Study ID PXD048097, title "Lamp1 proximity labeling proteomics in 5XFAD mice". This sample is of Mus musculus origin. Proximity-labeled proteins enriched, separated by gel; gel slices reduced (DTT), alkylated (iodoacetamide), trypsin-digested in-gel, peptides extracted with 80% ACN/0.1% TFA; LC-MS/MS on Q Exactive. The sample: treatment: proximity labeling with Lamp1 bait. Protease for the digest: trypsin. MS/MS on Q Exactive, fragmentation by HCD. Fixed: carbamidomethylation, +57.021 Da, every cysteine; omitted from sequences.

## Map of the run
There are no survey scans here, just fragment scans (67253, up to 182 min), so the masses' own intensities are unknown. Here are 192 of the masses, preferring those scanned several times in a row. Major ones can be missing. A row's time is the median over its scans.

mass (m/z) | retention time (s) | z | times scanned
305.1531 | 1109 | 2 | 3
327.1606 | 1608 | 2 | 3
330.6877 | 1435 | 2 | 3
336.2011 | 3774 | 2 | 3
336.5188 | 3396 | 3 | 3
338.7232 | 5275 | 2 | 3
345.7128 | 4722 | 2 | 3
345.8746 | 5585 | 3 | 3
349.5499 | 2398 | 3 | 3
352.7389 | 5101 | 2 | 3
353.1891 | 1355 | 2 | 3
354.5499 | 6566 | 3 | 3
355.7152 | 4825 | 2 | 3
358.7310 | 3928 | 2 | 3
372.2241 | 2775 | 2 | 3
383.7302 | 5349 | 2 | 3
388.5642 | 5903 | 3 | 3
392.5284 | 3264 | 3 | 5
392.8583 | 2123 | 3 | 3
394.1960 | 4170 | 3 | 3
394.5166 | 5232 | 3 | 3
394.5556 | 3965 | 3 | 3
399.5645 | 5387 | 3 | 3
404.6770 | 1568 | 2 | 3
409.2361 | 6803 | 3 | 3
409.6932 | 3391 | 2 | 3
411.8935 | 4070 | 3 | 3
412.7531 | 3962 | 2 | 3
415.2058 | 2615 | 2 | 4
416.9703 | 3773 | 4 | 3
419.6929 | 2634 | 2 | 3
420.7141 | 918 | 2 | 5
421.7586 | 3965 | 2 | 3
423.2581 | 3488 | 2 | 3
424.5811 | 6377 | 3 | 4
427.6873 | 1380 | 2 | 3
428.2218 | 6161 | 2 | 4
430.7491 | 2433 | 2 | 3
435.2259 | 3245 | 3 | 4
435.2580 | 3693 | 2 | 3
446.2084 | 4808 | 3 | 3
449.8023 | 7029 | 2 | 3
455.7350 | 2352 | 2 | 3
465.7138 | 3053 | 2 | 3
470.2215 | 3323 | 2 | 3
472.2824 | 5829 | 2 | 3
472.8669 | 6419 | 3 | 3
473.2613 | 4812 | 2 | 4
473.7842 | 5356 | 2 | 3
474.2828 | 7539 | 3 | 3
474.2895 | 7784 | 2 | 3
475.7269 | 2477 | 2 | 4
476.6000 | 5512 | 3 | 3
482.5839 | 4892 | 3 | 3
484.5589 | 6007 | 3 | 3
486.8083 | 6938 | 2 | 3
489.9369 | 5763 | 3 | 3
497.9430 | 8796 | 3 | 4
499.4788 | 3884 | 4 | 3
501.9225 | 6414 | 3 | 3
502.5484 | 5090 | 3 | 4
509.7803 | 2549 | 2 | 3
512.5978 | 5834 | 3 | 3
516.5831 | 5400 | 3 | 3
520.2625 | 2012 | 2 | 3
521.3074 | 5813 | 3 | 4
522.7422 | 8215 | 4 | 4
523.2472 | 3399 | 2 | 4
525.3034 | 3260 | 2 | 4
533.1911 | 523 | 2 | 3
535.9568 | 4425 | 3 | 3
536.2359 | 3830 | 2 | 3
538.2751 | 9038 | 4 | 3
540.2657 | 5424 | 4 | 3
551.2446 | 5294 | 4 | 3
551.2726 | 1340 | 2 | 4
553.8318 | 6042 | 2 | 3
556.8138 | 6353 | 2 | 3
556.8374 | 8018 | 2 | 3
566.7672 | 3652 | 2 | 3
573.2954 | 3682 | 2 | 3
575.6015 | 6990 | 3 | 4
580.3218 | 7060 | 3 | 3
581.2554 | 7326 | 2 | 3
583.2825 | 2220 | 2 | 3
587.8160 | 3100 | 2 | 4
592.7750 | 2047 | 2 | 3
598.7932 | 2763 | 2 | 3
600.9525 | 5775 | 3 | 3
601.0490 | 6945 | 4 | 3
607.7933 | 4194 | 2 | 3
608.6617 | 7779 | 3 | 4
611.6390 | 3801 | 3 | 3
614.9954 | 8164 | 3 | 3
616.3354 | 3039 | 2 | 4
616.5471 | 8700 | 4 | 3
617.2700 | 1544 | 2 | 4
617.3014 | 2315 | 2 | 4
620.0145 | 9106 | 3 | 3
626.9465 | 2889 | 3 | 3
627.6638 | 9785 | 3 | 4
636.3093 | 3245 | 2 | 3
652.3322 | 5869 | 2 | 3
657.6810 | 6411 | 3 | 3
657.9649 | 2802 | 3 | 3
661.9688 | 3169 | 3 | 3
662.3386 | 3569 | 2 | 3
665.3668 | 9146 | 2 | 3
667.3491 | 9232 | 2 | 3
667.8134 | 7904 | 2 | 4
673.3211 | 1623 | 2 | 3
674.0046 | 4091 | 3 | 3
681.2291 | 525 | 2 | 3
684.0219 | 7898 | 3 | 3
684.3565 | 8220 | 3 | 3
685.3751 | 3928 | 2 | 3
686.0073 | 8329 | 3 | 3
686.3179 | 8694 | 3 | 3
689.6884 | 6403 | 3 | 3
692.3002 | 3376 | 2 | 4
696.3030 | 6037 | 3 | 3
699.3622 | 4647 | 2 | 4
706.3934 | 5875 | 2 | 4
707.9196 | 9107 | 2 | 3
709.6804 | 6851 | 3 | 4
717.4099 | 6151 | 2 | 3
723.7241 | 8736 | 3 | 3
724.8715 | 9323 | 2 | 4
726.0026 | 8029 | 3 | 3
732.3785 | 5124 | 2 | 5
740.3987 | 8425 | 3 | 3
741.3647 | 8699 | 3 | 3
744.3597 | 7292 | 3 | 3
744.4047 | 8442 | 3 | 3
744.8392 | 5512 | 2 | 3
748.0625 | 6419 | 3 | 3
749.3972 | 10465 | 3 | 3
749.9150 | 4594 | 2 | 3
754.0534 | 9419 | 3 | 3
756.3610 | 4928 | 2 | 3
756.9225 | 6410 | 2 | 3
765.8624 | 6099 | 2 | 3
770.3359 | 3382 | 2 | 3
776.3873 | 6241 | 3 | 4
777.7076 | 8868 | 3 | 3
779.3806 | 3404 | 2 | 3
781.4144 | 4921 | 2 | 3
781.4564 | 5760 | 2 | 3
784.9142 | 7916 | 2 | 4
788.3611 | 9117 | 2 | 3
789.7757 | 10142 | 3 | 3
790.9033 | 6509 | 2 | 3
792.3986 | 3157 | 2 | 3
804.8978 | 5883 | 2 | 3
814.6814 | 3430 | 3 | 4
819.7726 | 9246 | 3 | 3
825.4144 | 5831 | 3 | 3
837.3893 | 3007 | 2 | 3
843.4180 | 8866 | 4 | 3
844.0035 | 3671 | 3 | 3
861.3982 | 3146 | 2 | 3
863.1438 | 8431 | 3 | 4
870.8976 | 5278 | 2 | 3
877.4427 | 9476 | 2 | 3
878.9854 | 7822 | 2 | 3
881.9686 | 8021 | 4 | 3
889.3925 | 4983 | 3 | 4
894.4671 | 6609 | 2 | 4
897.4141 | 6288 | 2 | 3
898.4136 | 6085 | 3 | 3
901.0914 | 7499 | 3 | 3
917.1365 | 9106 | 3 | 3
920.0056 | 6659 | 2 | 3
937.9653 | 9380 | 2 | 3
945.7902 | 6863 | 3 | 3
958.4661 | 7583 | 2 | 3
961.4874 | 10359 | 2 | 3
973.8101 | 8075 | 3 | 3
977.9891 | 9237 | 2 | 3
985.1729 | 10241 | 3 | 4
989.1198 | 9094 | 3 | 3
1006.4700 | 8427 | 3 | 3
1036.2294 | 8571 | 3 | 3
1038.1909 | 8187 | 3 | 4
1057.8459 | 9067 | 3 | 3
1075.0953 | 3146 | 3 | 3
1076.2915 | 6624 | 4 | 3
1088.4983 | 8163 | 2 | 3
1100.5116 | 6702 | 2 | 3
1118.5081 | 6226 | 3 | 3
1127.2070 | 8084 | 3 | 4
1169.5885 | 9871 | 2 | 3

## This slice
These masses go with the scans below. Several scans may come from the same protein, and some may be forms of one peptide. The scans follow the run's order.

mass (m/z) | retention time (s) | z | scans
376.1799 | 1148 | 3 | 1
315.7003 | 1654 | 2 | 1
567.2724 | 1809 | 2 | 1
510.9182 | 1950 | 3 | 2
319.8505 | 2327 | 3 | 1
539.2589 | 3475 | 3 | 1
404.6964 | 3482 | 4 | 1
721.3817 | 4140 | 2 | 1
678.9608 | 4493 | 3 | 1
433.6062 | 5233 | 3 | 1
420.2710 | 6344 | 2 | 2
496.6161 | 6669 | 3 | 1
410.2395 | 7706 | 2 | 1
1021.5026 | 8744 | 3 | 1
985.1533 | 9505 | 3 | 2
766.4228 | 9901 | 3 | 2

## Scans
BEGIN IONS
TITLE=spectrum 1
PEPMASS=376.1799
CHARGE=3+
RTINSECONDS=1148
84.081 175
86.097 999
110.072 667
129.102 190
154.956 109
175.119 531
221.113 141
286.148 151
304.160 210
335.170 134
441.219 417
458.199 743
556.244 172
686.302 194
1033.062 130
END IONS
Best hit: ERGDIN(+0.98)HER - very strong
Source protein: Sodium/potassium-transporting ATPase subunit beta-1 (Atp1b1, P14094)
Ions assigned: 175.12 y1; 304.16 y2; 441.22 y3; 221.11 y3(2+); 556.24 y4; 335.17 y5(2+); 286.15 b2; 458.20 b4; 686.30 b6; 86.10 imm. L/I; 110.07 imm. H

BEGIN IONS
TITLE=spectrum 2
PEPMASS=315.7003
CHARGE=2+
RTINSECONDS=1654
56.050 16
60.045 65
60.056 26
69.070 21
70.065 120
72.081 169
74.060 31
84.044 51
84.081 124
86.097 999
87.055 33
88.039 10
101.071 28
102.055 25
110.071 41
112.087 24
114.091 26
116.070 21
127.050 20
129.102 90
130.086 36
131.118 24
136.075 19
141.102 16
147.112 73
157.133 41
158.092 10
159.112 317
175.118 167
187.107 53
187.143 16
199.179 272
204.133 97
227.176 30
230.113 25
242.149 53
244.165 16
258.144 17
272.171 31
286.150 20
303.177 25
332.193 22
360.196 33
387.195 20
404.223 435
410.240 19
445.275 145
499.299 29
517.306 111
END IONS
Best hit: IAGKGGK - very weak
Source protein: RNA-binding protein PNO1 (Pno1, Q9CPS7), if the peptide is right
Ions assigned: 147.11 y1; 204.13 y2; 517.31 y6; 242.15 b3; 129.10 y1-H2O; 130.09 y1-NH3; 187.11 y2-NH3; 410.24 b5-NH3; 157.13 a2; 84.08 imm. K-NH3; 86.10 imm. L/I

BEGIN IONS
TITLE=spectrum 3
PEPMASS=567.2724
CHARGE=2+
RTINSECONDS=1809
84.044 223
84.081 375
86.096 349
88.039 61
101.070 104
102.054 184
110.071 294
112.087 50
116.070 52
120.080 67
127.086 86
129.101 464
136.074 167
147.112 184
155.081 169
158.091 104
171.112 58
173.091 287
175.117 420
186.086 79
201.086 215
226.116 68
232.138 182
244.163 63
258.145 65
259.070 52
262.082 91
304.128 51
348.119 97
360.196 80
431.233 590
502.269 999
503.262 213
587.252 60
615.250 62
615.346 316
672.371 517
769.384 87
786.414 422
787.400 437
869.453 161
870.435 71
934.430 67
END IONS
Best hit: AEM(+15.99)NGLAAQGR - very strong
Source protein: Fructose-bisphosphate aldolase C (Aldoc, P05063)
Ions assigned: 175.12 y1; 232.14 y2; 360.20 y3; 431.23 y4; 502.27 y5; 615.35 y6; 672.37 y7; 786.41 y8; 201.09 b2; 348.12 b3; 158.09 y1-NH3; 769.38 y8-NH3; 869.45 y9-CH4SO; 173.09 a2; 171.11 int GL; 186.09 int QG; 262.08 int M(+15.99)N; 84.04 imm. E-H2O; 86.10 imm. L/I; 101.07 imm. Q; 102.05 imm. E; 112.09 imm. R-NH3

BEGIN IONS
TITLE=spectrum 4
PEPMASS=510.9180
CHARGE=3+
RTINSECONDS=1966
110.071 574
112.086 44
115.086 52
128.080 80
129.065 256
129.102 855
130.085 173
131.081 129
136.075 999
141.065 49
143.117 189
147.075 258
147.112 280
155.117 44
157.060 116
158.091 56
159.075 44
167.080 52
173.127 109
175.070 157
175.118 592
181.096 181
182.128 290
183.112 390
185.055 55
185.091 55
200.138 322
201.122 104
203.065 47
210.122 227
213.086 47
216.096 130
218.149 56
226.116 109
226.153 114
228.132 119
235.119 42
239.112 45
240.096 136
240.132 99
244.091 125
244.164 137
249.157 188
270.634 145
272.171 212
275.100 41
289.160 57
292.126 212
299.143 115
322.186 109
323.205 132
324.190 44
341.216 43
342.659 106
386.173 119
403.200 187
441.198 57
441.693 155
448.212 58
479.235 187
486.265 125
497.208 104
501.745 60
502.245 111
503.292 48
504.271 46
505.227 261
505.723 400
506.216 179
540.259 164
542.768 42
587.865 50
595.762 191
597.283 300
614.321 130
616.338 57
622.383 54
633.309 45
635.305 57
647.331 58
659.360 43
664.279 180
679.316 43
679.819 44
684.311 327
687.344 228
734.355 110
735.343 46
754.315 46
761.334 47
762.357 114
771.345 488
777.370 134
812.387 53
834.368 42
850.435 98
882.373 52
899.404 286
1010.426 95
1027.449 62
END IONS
Best hit: QVLYQQSSGHNNR - very strong
Source protein: Mammalian ependymin-related protein 1 (Epdr1, Q99M71)
Ions assigned: 175.12 y1; 289.16 y2; 403.20 y3; 540.26 y4; 270.63 y4(2+); 597.28 y5; 299.14 y5(2+); 684.31 y6; 342.66 y6(2+); 771.35 y7; 386.17 y7(2+); 899.40 y8; 1027.45 y9; 595.76 y10(2+); 228.13 b2; 341.22 b3; 504.27 b4; 158.09 y1-NH3; 754.32 y7-NH3; 882.37 y8-NH3; 441.20 y8-H2O(2+); 441.69 y8-NH3(2+); 1010.43 y9-NH3; 505.23 y9-H2O(2+); 505.72 y9-NH3(2+); 210.12 b2-H2O; 323.21 b3-H2O; 324.19 b3-NH3; 486.27 b4-H2O; 614.32 b5-H2O; 200.14 a2; 147.08 int SS-CO; 157.06 int SS-H2O; 175.07 int SS; 216.10 int QS; 292.13 int YQ; 110.07 imm. H; 112.09 imm. R-NH3; 136.08 imm. Y

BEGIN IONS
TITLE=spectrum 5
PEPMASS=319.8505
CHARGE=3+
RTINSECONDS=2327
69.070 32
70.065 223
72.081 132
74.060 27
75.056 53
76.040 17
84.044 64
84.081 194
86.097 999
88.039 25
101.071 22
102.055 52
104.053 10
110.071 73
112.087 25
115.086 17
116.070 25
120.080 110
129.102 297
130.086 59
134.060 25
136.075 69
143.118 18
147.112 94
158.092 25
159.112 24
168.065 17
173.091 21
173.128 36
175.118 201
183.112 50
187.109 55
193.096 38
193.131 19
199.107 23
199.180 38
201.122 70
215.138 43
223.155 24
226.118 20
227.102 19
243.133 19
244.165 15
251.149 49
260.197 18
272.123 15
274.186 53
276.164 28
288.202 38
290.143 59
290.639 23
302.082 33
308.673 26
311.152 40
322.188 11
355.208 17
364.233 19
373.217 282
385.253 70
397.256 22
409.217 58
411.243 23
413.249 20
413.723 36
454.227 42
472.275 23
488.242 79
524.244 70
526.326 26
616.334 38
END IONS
Best hit: LEVKDPTR - very strong
Source protein: Neurofascin (Nfasc, Q810U3)
Ions assigned: 175.12 y1; 276.16 y2; 373.22 y3; 488.24 y4; 616.33 y5; 308.67 y5(2+); 243.13 b2; 158.09 y1-NH3; 355.21 y3-H2O; 413.72 y7-H2O(2+); 215.14 a2; 199.11 int PT; 70.07 imm. P; 72.08 imm. V; 74.06 imm. T; 84.04 imm. E-H2O; 84.08 imm. K-NH3; 86.10 imm. L/I; 88.04 imm. D; 102.06 imm. E; 112.09 imm. R-NH3

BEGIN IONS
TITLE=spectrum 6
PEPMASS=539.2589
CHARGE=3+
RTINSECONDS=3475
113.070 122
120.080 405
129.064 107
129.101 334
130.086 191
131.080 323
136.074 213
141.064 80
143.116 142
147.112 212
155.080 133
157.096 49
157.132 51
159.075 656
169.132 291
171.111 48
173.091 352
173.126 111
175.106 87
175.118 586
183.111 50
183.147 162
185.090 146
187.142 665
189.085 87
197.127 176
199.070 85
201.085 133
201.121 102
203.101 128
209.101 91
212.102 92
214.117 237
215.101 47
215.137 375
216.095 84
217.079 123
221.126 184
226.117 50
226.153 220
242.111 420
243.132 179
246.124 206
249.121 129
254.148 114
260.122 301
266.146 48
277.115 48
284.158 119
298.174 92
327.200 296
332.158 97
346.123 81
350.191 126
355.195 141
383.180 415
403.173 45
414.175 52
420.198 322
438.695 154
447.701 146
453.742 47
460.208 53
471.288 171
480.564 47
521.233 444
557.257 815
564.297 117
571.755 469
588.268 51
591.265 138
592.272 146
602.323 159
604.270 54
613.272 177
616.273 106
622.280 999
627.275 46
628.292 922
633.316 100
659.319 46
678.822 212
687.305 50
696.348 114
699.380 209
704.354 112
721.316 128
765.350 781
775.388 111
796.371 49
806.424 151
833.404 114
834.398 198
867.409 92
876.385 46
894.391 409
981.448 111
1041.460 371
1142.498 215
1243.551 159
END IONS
Best hit: TGTITTFEHAHNMR - very strong
Source protein: Elongation factor 2 (Eef2, P58252)
Ions assigned: 175.12 y1; 420.20 y3; 557.26 y4; 628.29 y5; 765.35 y6; 383.18 y6(2+); 894.39 y7; 447.70 y7(2+); 1041.46 y8; 521.23 y8(2+); 1142.50 y9; 571.76 y9(2+); 1243.55 y10; 622.28 y10(2+); 678.82 y11(2+); 159.08 b2; 260.12 b3; 403.17 y3-NH3; 876.39 y7-H2O; 438.70 y7-H2O(2+); 613.27 y10-H2O(2+); 141.06 b2-H2O; 242.11 b3-H2O; 355.20 b4-H2O; 704.35 b7-H2O; 833.40 b8-H2O; 131.08 a2; 175.11 int TT-CO; 185.09 int TT-H2O; 187.14 int TI-CO; 197.13 int TI-H2O; 203.10 int TT; 209.10 int HA; 215.14 int TI; 221.13 int TF-CO; 249.12 int TF; 277.12 int FE; 414.18 int FEH; 120.08 imm. F

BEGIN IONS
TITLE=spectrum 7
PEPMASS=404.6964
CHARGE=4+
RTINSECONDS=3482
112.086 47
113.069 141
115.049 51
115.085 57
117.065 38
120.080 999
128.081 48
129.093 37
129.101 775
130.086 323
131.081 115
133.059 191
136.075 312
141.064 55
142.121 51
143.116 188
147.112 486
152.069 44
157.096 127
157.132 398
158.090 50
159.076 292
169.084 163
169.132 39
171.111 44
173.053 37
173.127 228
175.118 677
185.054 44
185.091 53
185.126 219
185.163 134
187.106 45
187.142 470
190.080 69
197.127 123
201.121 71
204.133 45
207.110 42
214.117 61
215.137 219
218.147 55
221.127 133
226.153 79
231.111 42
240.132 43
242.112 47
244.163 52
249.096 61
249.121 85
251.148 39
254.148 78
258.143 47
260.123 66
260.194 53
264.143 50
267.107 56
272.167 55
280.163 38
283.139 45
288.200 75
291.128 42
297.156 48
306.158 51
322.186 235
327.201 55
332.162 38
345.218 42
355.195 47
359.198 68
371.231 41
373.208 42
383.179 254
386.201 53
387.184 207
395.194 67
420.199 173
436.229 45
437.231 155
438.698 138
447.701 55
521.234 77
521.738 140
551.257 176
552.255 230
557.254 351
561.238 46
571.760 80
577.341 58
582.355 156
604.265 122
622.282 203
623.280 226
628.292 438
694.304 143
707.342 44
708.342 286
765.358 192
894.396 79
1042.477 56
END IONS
The same neutral mass as scan 6, in a different charge state and at about the same time. Shared peaks include scan 6's y5, y6, y6(2+), y7, y7(2+), y8(2+), y9(2+) and y10(2+).
Best hit: TGTITTFEHAHNMR - very strong
Source protein: Elongation factor 2 (Eef2, P58252)
Ions assigned: 175.12 y1; 306.16 y2; 420.20 y3; 557.25 y4; 628.29 y5; 765.36 y6; 383.18 y6(2+); 894.40 y7; 447.70 y7(2+); 521.23 y8(2+); 571.76 y9(2+); 622.28 y10(2+); 159.08 b2; 260.12 b3; 373.21 b4; 158.09 y1-NH3; 438.70 y7-H2O(2+); 141.06 b2-H2O; 242.11 b3-H2O; 355.20 b4-H2O; 131.08 a2; 112.09 imm. R-NH3; 120.08 imm. F

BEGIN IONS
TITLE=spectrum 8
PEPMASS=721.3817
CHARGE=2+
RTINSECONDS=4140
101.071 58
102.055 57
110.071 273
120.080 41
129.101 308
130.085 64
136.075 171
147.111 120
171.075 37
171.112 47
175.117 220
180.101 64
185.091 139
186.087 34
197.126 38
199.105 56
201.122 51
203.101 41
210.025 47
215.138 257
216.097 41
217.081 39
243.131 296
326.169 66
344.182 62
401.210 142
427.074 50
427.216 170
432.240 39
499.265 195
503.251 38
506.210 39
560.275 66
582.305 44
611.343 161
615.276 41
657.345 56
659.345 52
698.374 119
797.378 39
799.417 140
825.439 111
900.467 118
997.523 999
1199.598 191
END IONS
Best hit: LETTPTTSPLPER - very strong
Source protein: Leucine-rich repeat-containing protein 7 (Lrrc7, Q80TE7)
Ions assigned: 175.12 y1; 401.21 y3; 611.34 y5; 698.37 y6; 799.42 y7; 900.47 y8; 997.52 y9; 499.27 y9(2+); 1199.60 y11; 243.13 b2; 344.18 b3; 326.17 b3-H2O; 427.22 b4-H2O; 215.14 a2; 171.11 int TP-CO; 185.09 int SP; 199.11 int TP; 203.10 int TT; 102.06 imm. E

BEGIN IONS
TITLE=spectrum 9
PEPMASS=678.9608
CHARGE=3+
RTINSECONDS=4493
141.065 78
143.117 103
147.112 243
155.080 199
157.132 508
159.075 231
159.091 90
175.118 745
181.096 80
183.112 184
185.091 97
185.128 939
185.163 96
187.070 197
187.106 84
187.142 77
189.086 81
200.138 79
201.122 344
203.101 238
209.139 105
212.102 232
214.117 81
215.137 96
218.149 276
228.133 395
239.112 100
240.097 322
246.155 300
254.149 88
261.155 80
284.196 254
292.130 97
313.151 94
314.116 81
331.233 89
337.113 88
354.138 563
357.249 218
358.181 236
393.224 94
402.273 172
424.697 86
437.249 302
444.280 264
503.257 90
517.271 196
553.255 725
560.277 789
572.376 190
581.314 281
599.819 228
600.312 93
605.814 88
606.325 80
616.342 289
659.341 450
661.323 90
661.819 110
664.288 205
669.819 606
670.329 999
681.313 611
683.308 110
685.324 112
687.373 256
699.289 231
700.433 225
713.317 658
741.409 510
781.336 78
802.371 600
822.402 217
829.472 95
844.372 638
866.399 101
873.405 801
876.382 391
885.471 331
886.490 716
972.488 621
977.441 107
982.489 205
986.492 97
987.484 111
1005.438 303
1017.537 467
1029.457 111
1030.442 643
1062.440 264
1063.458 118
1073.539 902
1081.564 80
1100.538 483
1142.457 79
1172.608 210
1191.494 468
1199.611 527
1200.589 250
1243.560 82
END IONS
Best hit: SGGRPEEYEGEYQCFAR - very strong
Source protein: Neurofascin (Nfasc, Q810U3)
Ions assigned: 175.12 y1; 246.16 y2; 393.22 y3; 553.26 y4; 681.31 y5; 844.37 y6; 1030.44 y8; 358.18 b4; 713.32 b7; 876.38 b8; 1005.44 b9; 1062.44 b10; 1191.49 b11; 664.29 y5-NH3; 1142.46 y9-NH3; 685.32 a7

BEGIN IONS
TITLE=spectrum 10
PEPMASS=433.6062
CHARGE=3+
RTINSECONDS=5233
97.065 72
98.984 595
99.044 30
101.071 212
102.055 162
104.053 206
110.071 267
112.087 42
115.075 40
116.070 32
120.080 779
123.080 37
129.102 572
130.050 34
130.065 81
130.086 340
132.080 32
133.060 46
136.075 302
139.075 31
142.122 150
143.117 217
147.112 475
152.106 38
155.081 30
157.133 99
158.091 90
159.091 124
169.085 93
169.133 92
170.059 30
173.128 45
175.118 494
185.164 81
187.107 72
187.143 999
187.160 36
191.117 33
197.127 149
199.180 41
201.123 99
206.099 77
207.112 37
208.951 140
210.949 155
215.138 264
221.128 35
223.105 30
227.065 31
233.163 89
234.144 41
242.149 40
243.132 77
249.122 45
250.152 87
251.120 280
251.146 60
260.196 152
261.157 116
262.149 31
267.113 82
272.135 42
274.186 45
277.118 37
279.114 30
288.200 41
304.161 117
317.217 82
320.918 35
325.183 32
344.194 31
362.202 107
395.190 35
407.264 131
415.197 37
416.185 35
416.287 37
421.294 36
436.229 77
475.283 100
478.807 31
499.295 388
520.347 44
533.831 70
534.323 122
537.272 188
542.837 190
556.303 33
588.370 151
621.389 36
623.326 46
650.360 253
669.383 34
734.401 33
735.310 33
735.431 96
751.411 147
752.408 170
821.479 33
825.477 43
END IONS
Best hit: TIQDK(+14.02)GILVGIK - moderate
Source protein: Fructose-bisphosphate aldolase C (Aldoc, P05063), if the peptide is right
Ions assigned: 147.11 y1; 260.20 y2; 317.22 y3; 416.29 y4; 421.29 y8(2+); 478.81 y9(2+); 542.84 y10(2+); 215.14 b2; 129.10 y1-H2O; 130.09 y1-NH3; 533.83 y10-H2O(2+); 534.32 y10-NH3(2+); 197.13 b2-H2O; 325.18 b3-H2O; 187.14 a2; 101.07 imm. Q

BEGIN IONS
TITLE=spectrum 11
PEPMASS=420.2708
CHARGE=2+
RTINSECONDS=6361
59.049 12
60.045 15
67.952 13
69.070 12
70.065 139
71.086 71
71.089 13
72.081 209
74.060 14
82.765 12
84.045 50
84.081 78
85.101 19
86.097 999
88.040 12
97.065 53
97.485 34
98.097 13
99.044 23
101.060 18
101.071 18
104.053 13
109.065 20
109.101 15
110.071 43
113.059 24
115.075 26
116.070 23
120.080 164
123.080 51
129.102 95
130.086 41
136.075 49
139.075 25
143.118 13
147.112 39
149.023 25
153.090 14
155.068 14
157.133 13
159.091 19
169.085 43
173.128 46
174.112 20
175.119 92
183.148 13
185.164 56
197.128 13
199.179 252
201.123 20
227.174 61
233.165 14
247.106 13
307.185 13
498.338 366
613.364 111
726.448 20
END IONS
Best hit: not identified

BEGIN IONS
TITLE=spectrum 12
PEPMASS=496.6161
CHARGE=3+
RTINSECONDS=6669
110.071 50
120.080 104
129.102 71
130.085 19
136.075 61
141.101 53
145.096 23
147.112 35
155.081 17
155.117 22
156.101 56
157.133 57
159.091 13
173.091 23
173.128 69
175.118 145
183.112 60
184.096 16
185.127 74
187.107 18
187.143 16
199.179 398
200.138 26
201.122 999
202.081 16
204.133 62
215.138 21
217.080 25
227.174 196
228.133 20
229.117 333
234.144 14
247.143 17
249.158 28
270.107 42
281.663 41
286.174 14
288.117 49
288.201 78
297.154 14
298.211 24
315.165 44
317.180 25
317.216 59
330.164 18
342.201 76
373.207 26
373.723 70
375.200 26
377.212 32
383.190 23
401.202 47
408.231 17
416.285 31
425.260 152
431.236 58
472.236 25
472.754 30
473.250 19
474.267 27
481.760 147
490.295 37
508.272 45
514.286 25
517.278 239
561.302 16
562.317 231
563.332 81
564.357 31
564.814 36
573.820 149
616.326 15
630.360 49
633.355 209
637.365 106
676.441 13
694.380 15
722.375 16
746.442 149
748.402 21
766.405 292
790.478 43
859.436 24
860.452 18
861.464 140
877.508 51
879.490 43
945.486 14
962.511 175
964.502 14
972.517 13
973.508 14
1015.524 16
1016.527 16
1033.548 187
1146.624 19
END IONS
Best hit: DIILATDLAHHLR - very strong
Source protein: cGMP-dependent 3',5'-cyclic phosphodiesterase (Pde2a, Q922S4)
Ions assigned: 175.12 y1; 288.20 y2; 425.26 y3; 562.32 y4; 281.66 y4(2+); 633.36 y5; 317.18 y5(2+); 746.44 y6; 373.72 y6(2+); 861.46 y7; 431.24 y7(2+); 962.51 y8; 481.76 y8(2+); 1033.55 y9; 517.28 y9(2+); 1146.62 y10; 573.82 y10(2+); 630.36 y11(2+); 229.12 b2; 342.20 b3; 408.23 y3-NH3; 616.33 y5-NH3; 945.49 y8-NH3; 472.75 y8-H2O(2+); 473.25 y8-NH3(2+); 1016.53 y9-NH3; 508.27 y9-H2O(2+); 564.81 y10-H2O(2+); 201.12 a2; 145.10 int AT-CO; 155.08 int AT-H2O; 157.13 int LA-CO; 173.09 int AT; 185.13 int LA; 199.18 int II-CO; 217.08 int TD; 227.17 int II; 270.11 int ATD-H2O; 286.17 int LAT; 288.12 int ATD; 298.21 int ILA; 330.16 int TDL; 401.20 int LATD; 110.07 imm. H

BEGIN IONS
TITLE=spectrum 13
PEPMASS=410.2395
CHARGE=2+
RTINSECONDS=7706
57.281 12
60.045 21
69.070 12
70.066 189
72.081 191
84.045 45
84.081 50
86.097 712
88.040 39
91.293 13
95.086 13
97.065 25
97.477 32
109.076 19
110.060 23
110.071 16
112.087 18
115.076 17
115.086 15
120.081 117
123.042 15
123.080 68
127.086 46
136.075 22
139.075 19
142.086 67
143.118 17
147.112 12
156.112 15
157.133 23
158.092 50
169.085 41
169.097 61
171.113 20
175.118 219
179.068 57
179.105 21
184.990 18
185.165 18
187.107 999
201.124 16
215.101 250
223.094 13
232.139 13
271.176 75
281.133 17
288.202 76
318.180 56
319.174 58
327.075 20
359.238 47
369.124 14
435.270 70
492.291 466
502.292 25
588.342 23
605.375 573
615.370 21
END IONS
Best hit: DVLGFLR - very strong
Source protein: Voltage-gated potassium channel KCNC1 (Kcnc1, P15388) (or a close relative)
Ions assigned: 175.12 y1; 288.20 y2; 435.27 y3; 492.29 y4; 605.38 y5; 215.10 b2; 158.09 y1-NH3; 271.18 y2-NH3; 88.04 a1; 187.11 a2; 143.12 int LG-CO; 171.11 int LG; 318.18 int LGF; 72.08 imm. V; 86.10 imm. L/I; 112.09 imm. R-NH3; 120.08 imm. F

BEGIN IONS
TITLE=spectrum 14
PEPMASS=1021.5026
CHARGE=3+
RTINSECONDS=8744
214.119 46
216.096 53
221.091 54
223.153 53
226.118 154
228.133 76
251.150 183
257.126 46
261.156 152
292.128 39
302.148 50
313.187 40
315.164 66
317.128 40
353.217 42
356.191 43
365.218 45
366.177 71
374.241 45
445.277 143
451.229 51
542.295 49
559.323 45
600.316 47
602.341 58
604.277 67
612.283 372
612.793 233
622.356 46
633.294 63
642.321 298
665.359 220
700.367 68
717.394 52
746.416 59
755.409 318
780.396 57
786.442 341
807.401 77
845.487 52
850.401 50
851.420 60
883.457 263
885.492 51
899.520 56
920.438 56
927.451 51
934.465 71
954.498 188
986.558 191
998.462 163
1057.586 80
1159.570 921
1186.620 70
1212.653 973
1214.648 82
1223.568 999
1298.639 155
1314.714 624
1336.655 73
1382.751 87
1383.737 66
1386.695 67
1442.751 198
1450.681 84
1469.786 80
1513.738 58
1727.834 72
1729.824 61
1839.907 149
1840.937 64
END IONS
Best hit: HLDYLIQATNETNVNIPQM(+15.99)ADTLFER - very strong
Source protein: Clathrin coat assembly protein AP180 (Snap91, Q61548)
Ions assigned: 451.23 y3; 226.12 y3(2+); 665.36 y5; 780.40 y6; 851.42 y7; 998.46 y8; 1223.57 y10; 612.28 y10(2+); 1336.66 y11; 1450.68 y12; 251.15 b2; 366.18 b3; 642.32 b5; 755.41 b6; 883.46 b7; 954.50 b8; 1298.64 b11; 1513.74 b13; 1839.91 b16; 934.47 y8-CH4SO; 1159.57 y10-CH4SO; 1386.70 y12-CH4SO; 223.15 a2; 313.19 int IQA; 315.16 int TNV

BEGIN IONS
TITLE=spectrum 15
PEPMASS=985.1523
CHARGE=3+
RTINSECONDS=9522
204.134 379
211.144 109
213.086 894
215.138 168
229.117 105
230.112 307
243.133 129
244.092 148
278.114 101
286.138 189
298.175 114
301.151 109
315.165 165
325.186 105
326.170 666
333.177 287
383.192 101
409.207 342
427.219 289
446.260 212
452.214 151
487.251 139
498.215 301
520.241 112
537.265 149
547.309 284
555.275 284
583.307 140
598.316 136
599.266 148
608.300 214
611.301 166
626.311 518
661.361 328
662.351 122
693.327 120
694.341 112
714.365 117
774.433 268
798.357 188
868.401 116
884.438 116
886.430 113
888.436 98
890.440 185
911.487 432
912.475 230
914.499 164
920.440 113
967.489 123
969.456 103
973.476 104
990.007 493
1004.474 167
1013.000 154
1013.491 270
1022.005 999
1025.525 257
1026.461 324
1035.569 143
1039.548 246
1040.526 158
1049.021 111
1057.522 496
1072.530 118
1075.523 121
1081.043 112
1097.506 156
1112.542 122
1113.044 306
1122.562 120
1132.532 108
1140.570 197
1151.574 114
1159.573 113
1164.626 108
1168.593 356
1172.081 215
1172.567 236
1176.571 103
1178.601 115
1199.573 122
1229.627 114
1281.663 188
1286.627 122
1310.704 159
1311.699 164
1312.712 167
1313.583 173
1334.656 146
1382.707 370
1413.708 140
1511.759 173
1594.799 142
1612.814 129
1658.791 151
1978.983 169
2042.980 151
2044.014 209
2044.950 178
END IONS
Best hit: GDIPDLTQAPSSLM(+15.99)ETLEQHLNTLEGK - very strong
Source protein: Clathrin coat assembly protein AP180 (Snap91, Q61548)
Ions assigned: 204.13 y2; 333.18 y3; 446.26 y4; 547.31 y5; 774.43 y7; 911.49 y8; 1039.55 y9; 1168.59 y10; 1281.66 y11; 1382.71 y12; 1511.76 y13; 1658.79 y14; 973.48 y17(2+); 1022.01 y18(2+); 1057.52 y19(2+); 1172.08 y21(2+); 1334.66 y24(2+); 286.14 b3; 383.19 b4; 498.22 b5; 611.30 b6; 315.17 y3-H2O; 1151.57 y10-NH3; 1594.80 y14-CH4SO; 990.01 y18-CH4SO(2+); 1013.00 y18-H2O(2+); 1013.49 y18-NH3(2+); 1025.53 y19-CH4SO(2+); 1049.02 y19-NH3(2+); 1112.54 y20-H2O(2+); 1113.04 y20-NH3(2+); 694.34 b7-H2O; 583.31 a6; 301.15 int TQA; 326.17 int DIP; 427.22 int PDLT; 555.28 int PDLTQ; 626.31 int PDLTQA

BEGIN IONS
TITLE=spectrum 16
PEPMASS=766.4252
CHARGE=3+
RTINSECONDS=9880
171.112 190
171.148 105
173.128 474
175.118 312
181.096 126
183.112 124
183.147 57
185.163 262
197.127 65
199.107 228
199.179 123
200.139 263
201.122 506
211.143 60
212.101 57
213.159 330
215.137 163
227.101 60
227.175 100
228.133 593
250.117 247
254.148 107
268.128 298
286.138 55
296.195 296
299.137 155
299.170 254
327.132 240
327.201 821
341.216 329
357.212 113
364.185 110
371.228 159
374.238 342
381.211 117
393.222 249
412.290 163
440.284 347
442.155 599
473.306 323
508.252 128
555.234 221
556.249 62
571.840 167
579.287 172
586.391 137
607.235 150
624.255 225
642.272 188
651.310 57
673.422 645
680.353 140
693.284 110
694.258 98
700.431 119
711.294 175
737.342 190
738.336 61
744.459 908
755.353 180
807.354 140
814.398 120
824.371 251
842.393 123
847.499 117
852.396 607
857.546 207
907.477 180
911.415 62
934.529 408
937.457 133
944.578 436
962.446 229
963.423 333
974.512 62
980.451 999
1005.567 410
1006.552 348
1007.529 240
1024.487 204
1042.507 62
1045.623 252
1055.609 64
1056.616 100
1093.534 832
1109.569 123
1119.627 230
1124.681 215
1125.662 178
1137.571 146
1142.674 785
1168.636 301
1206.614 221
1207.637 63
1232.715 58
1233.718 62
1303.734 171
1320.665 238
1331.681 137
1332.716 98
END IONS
Best hit: LSIPDNDLSSLPTSIASLVNLK - very strong
Source protein: Leucine-rich repeat-containing protein 7 (Lrrc7, Q80TE7)
Ions assigned: 374.24 y3; 473.31 y4; 586.39 y5; 673.42 y6; 744.46 y7; 857.55 y8; 944.58 y9; 1045.62 y10; 1142.67 y11; 571.84 y11(2+); 201.12 b2; 755.35 b7; 1042.51 b10; 357.21 y3-NH3; 183.11 b2-H2O; 296.20 b3-H2O; 737.34 b7-H2O; 738.34 b7-NH3; 937.46 b9-H2O; 1024.49 b10-H2O; 1137.57 b11-H2O; 173.13 a2; 268.13 int PTS-H2O; 286.14 int PTS; 371.23 int ASLV; 442.16 int PDND; 642.27 int PDNDLS
Further peaks fit a co-eluting peptide: VLNLIQSWADAFR (2+), giving 175.12 y1; 213.16 b2; 327.20 b3; 393.22 y3; 440.28 b4; 508.25 y4; 579.29 y5; 852.40 y7; 980.45 y8; 1093.53 y9; 1320.67 y11

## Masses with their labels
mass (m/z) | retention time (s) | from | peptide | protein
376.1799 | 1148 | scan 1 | ERGDIN(+0.98)HER | Atp1b1
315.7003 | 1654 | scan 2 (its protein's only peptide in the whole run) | IAGKGGK (only a guess) | Pno1, if the peptide is right (rests on one peptide)
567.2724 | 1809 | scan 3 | AEM(+15.99)NGLAAQGR | Aldoc
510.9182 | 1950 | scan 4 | QVLYQQSSGHNNR | Epdr1
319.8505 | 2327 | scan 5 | LEVKDPTR | Nfasc
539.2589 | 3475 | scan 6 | TGTITTFEHAHNMR | Eef2
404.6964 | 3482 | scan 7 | TGTITTFEHAHNMR | Eef2
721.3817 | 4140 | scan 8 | LETTPTTSPLPER | Lrrc7
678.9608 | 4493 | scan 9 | SGGRPEEYEGEYQCFAR | Nfasc
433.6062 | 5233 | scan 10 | TIQDK(+14.02)GILVGIK (uncertain) | Aldoc, if the peptide is right
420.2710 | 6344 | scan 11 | unknown | -
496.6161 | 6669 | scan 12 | DIILATDLAHHLR | Pde2a
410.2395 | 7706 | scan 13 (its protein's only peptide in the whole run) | DVLGFLR | Kcnc1 (or a close relative) (rests on one peptide)
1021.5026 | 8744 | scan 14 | HLDYLIQATNETNVNIPQM(+15.99)ADTLFER | Snap91
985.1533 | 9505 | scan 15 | GDIPDLTQAPSSLM(+15.99)ETLEQHLNTLEGK | Snap91
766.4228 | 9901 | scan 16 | LSIPDNDLSSLPTSIASLVNLK | Lrrc7

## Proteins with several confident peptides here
- Scans 5 and 9: 2 peptides of Neurofascin (Nfasc, Q810U3). These scans cover residues 105-121 and 516-523 of its 1240 residues.
- Scans 8 and 16: 2 peptides of Leucine-rich repeat-containing protein 7 (Lrrc7, Q80TE7). These scans cover residues 74-95 and 862-874 of its 1490 residues.
- Scans 14 and 15: 2 peptides of Clathrin coat assembly protein AP180 (Snap91, Q61548). These scans cover residues 41-66 and 262-288 of its 901 residues.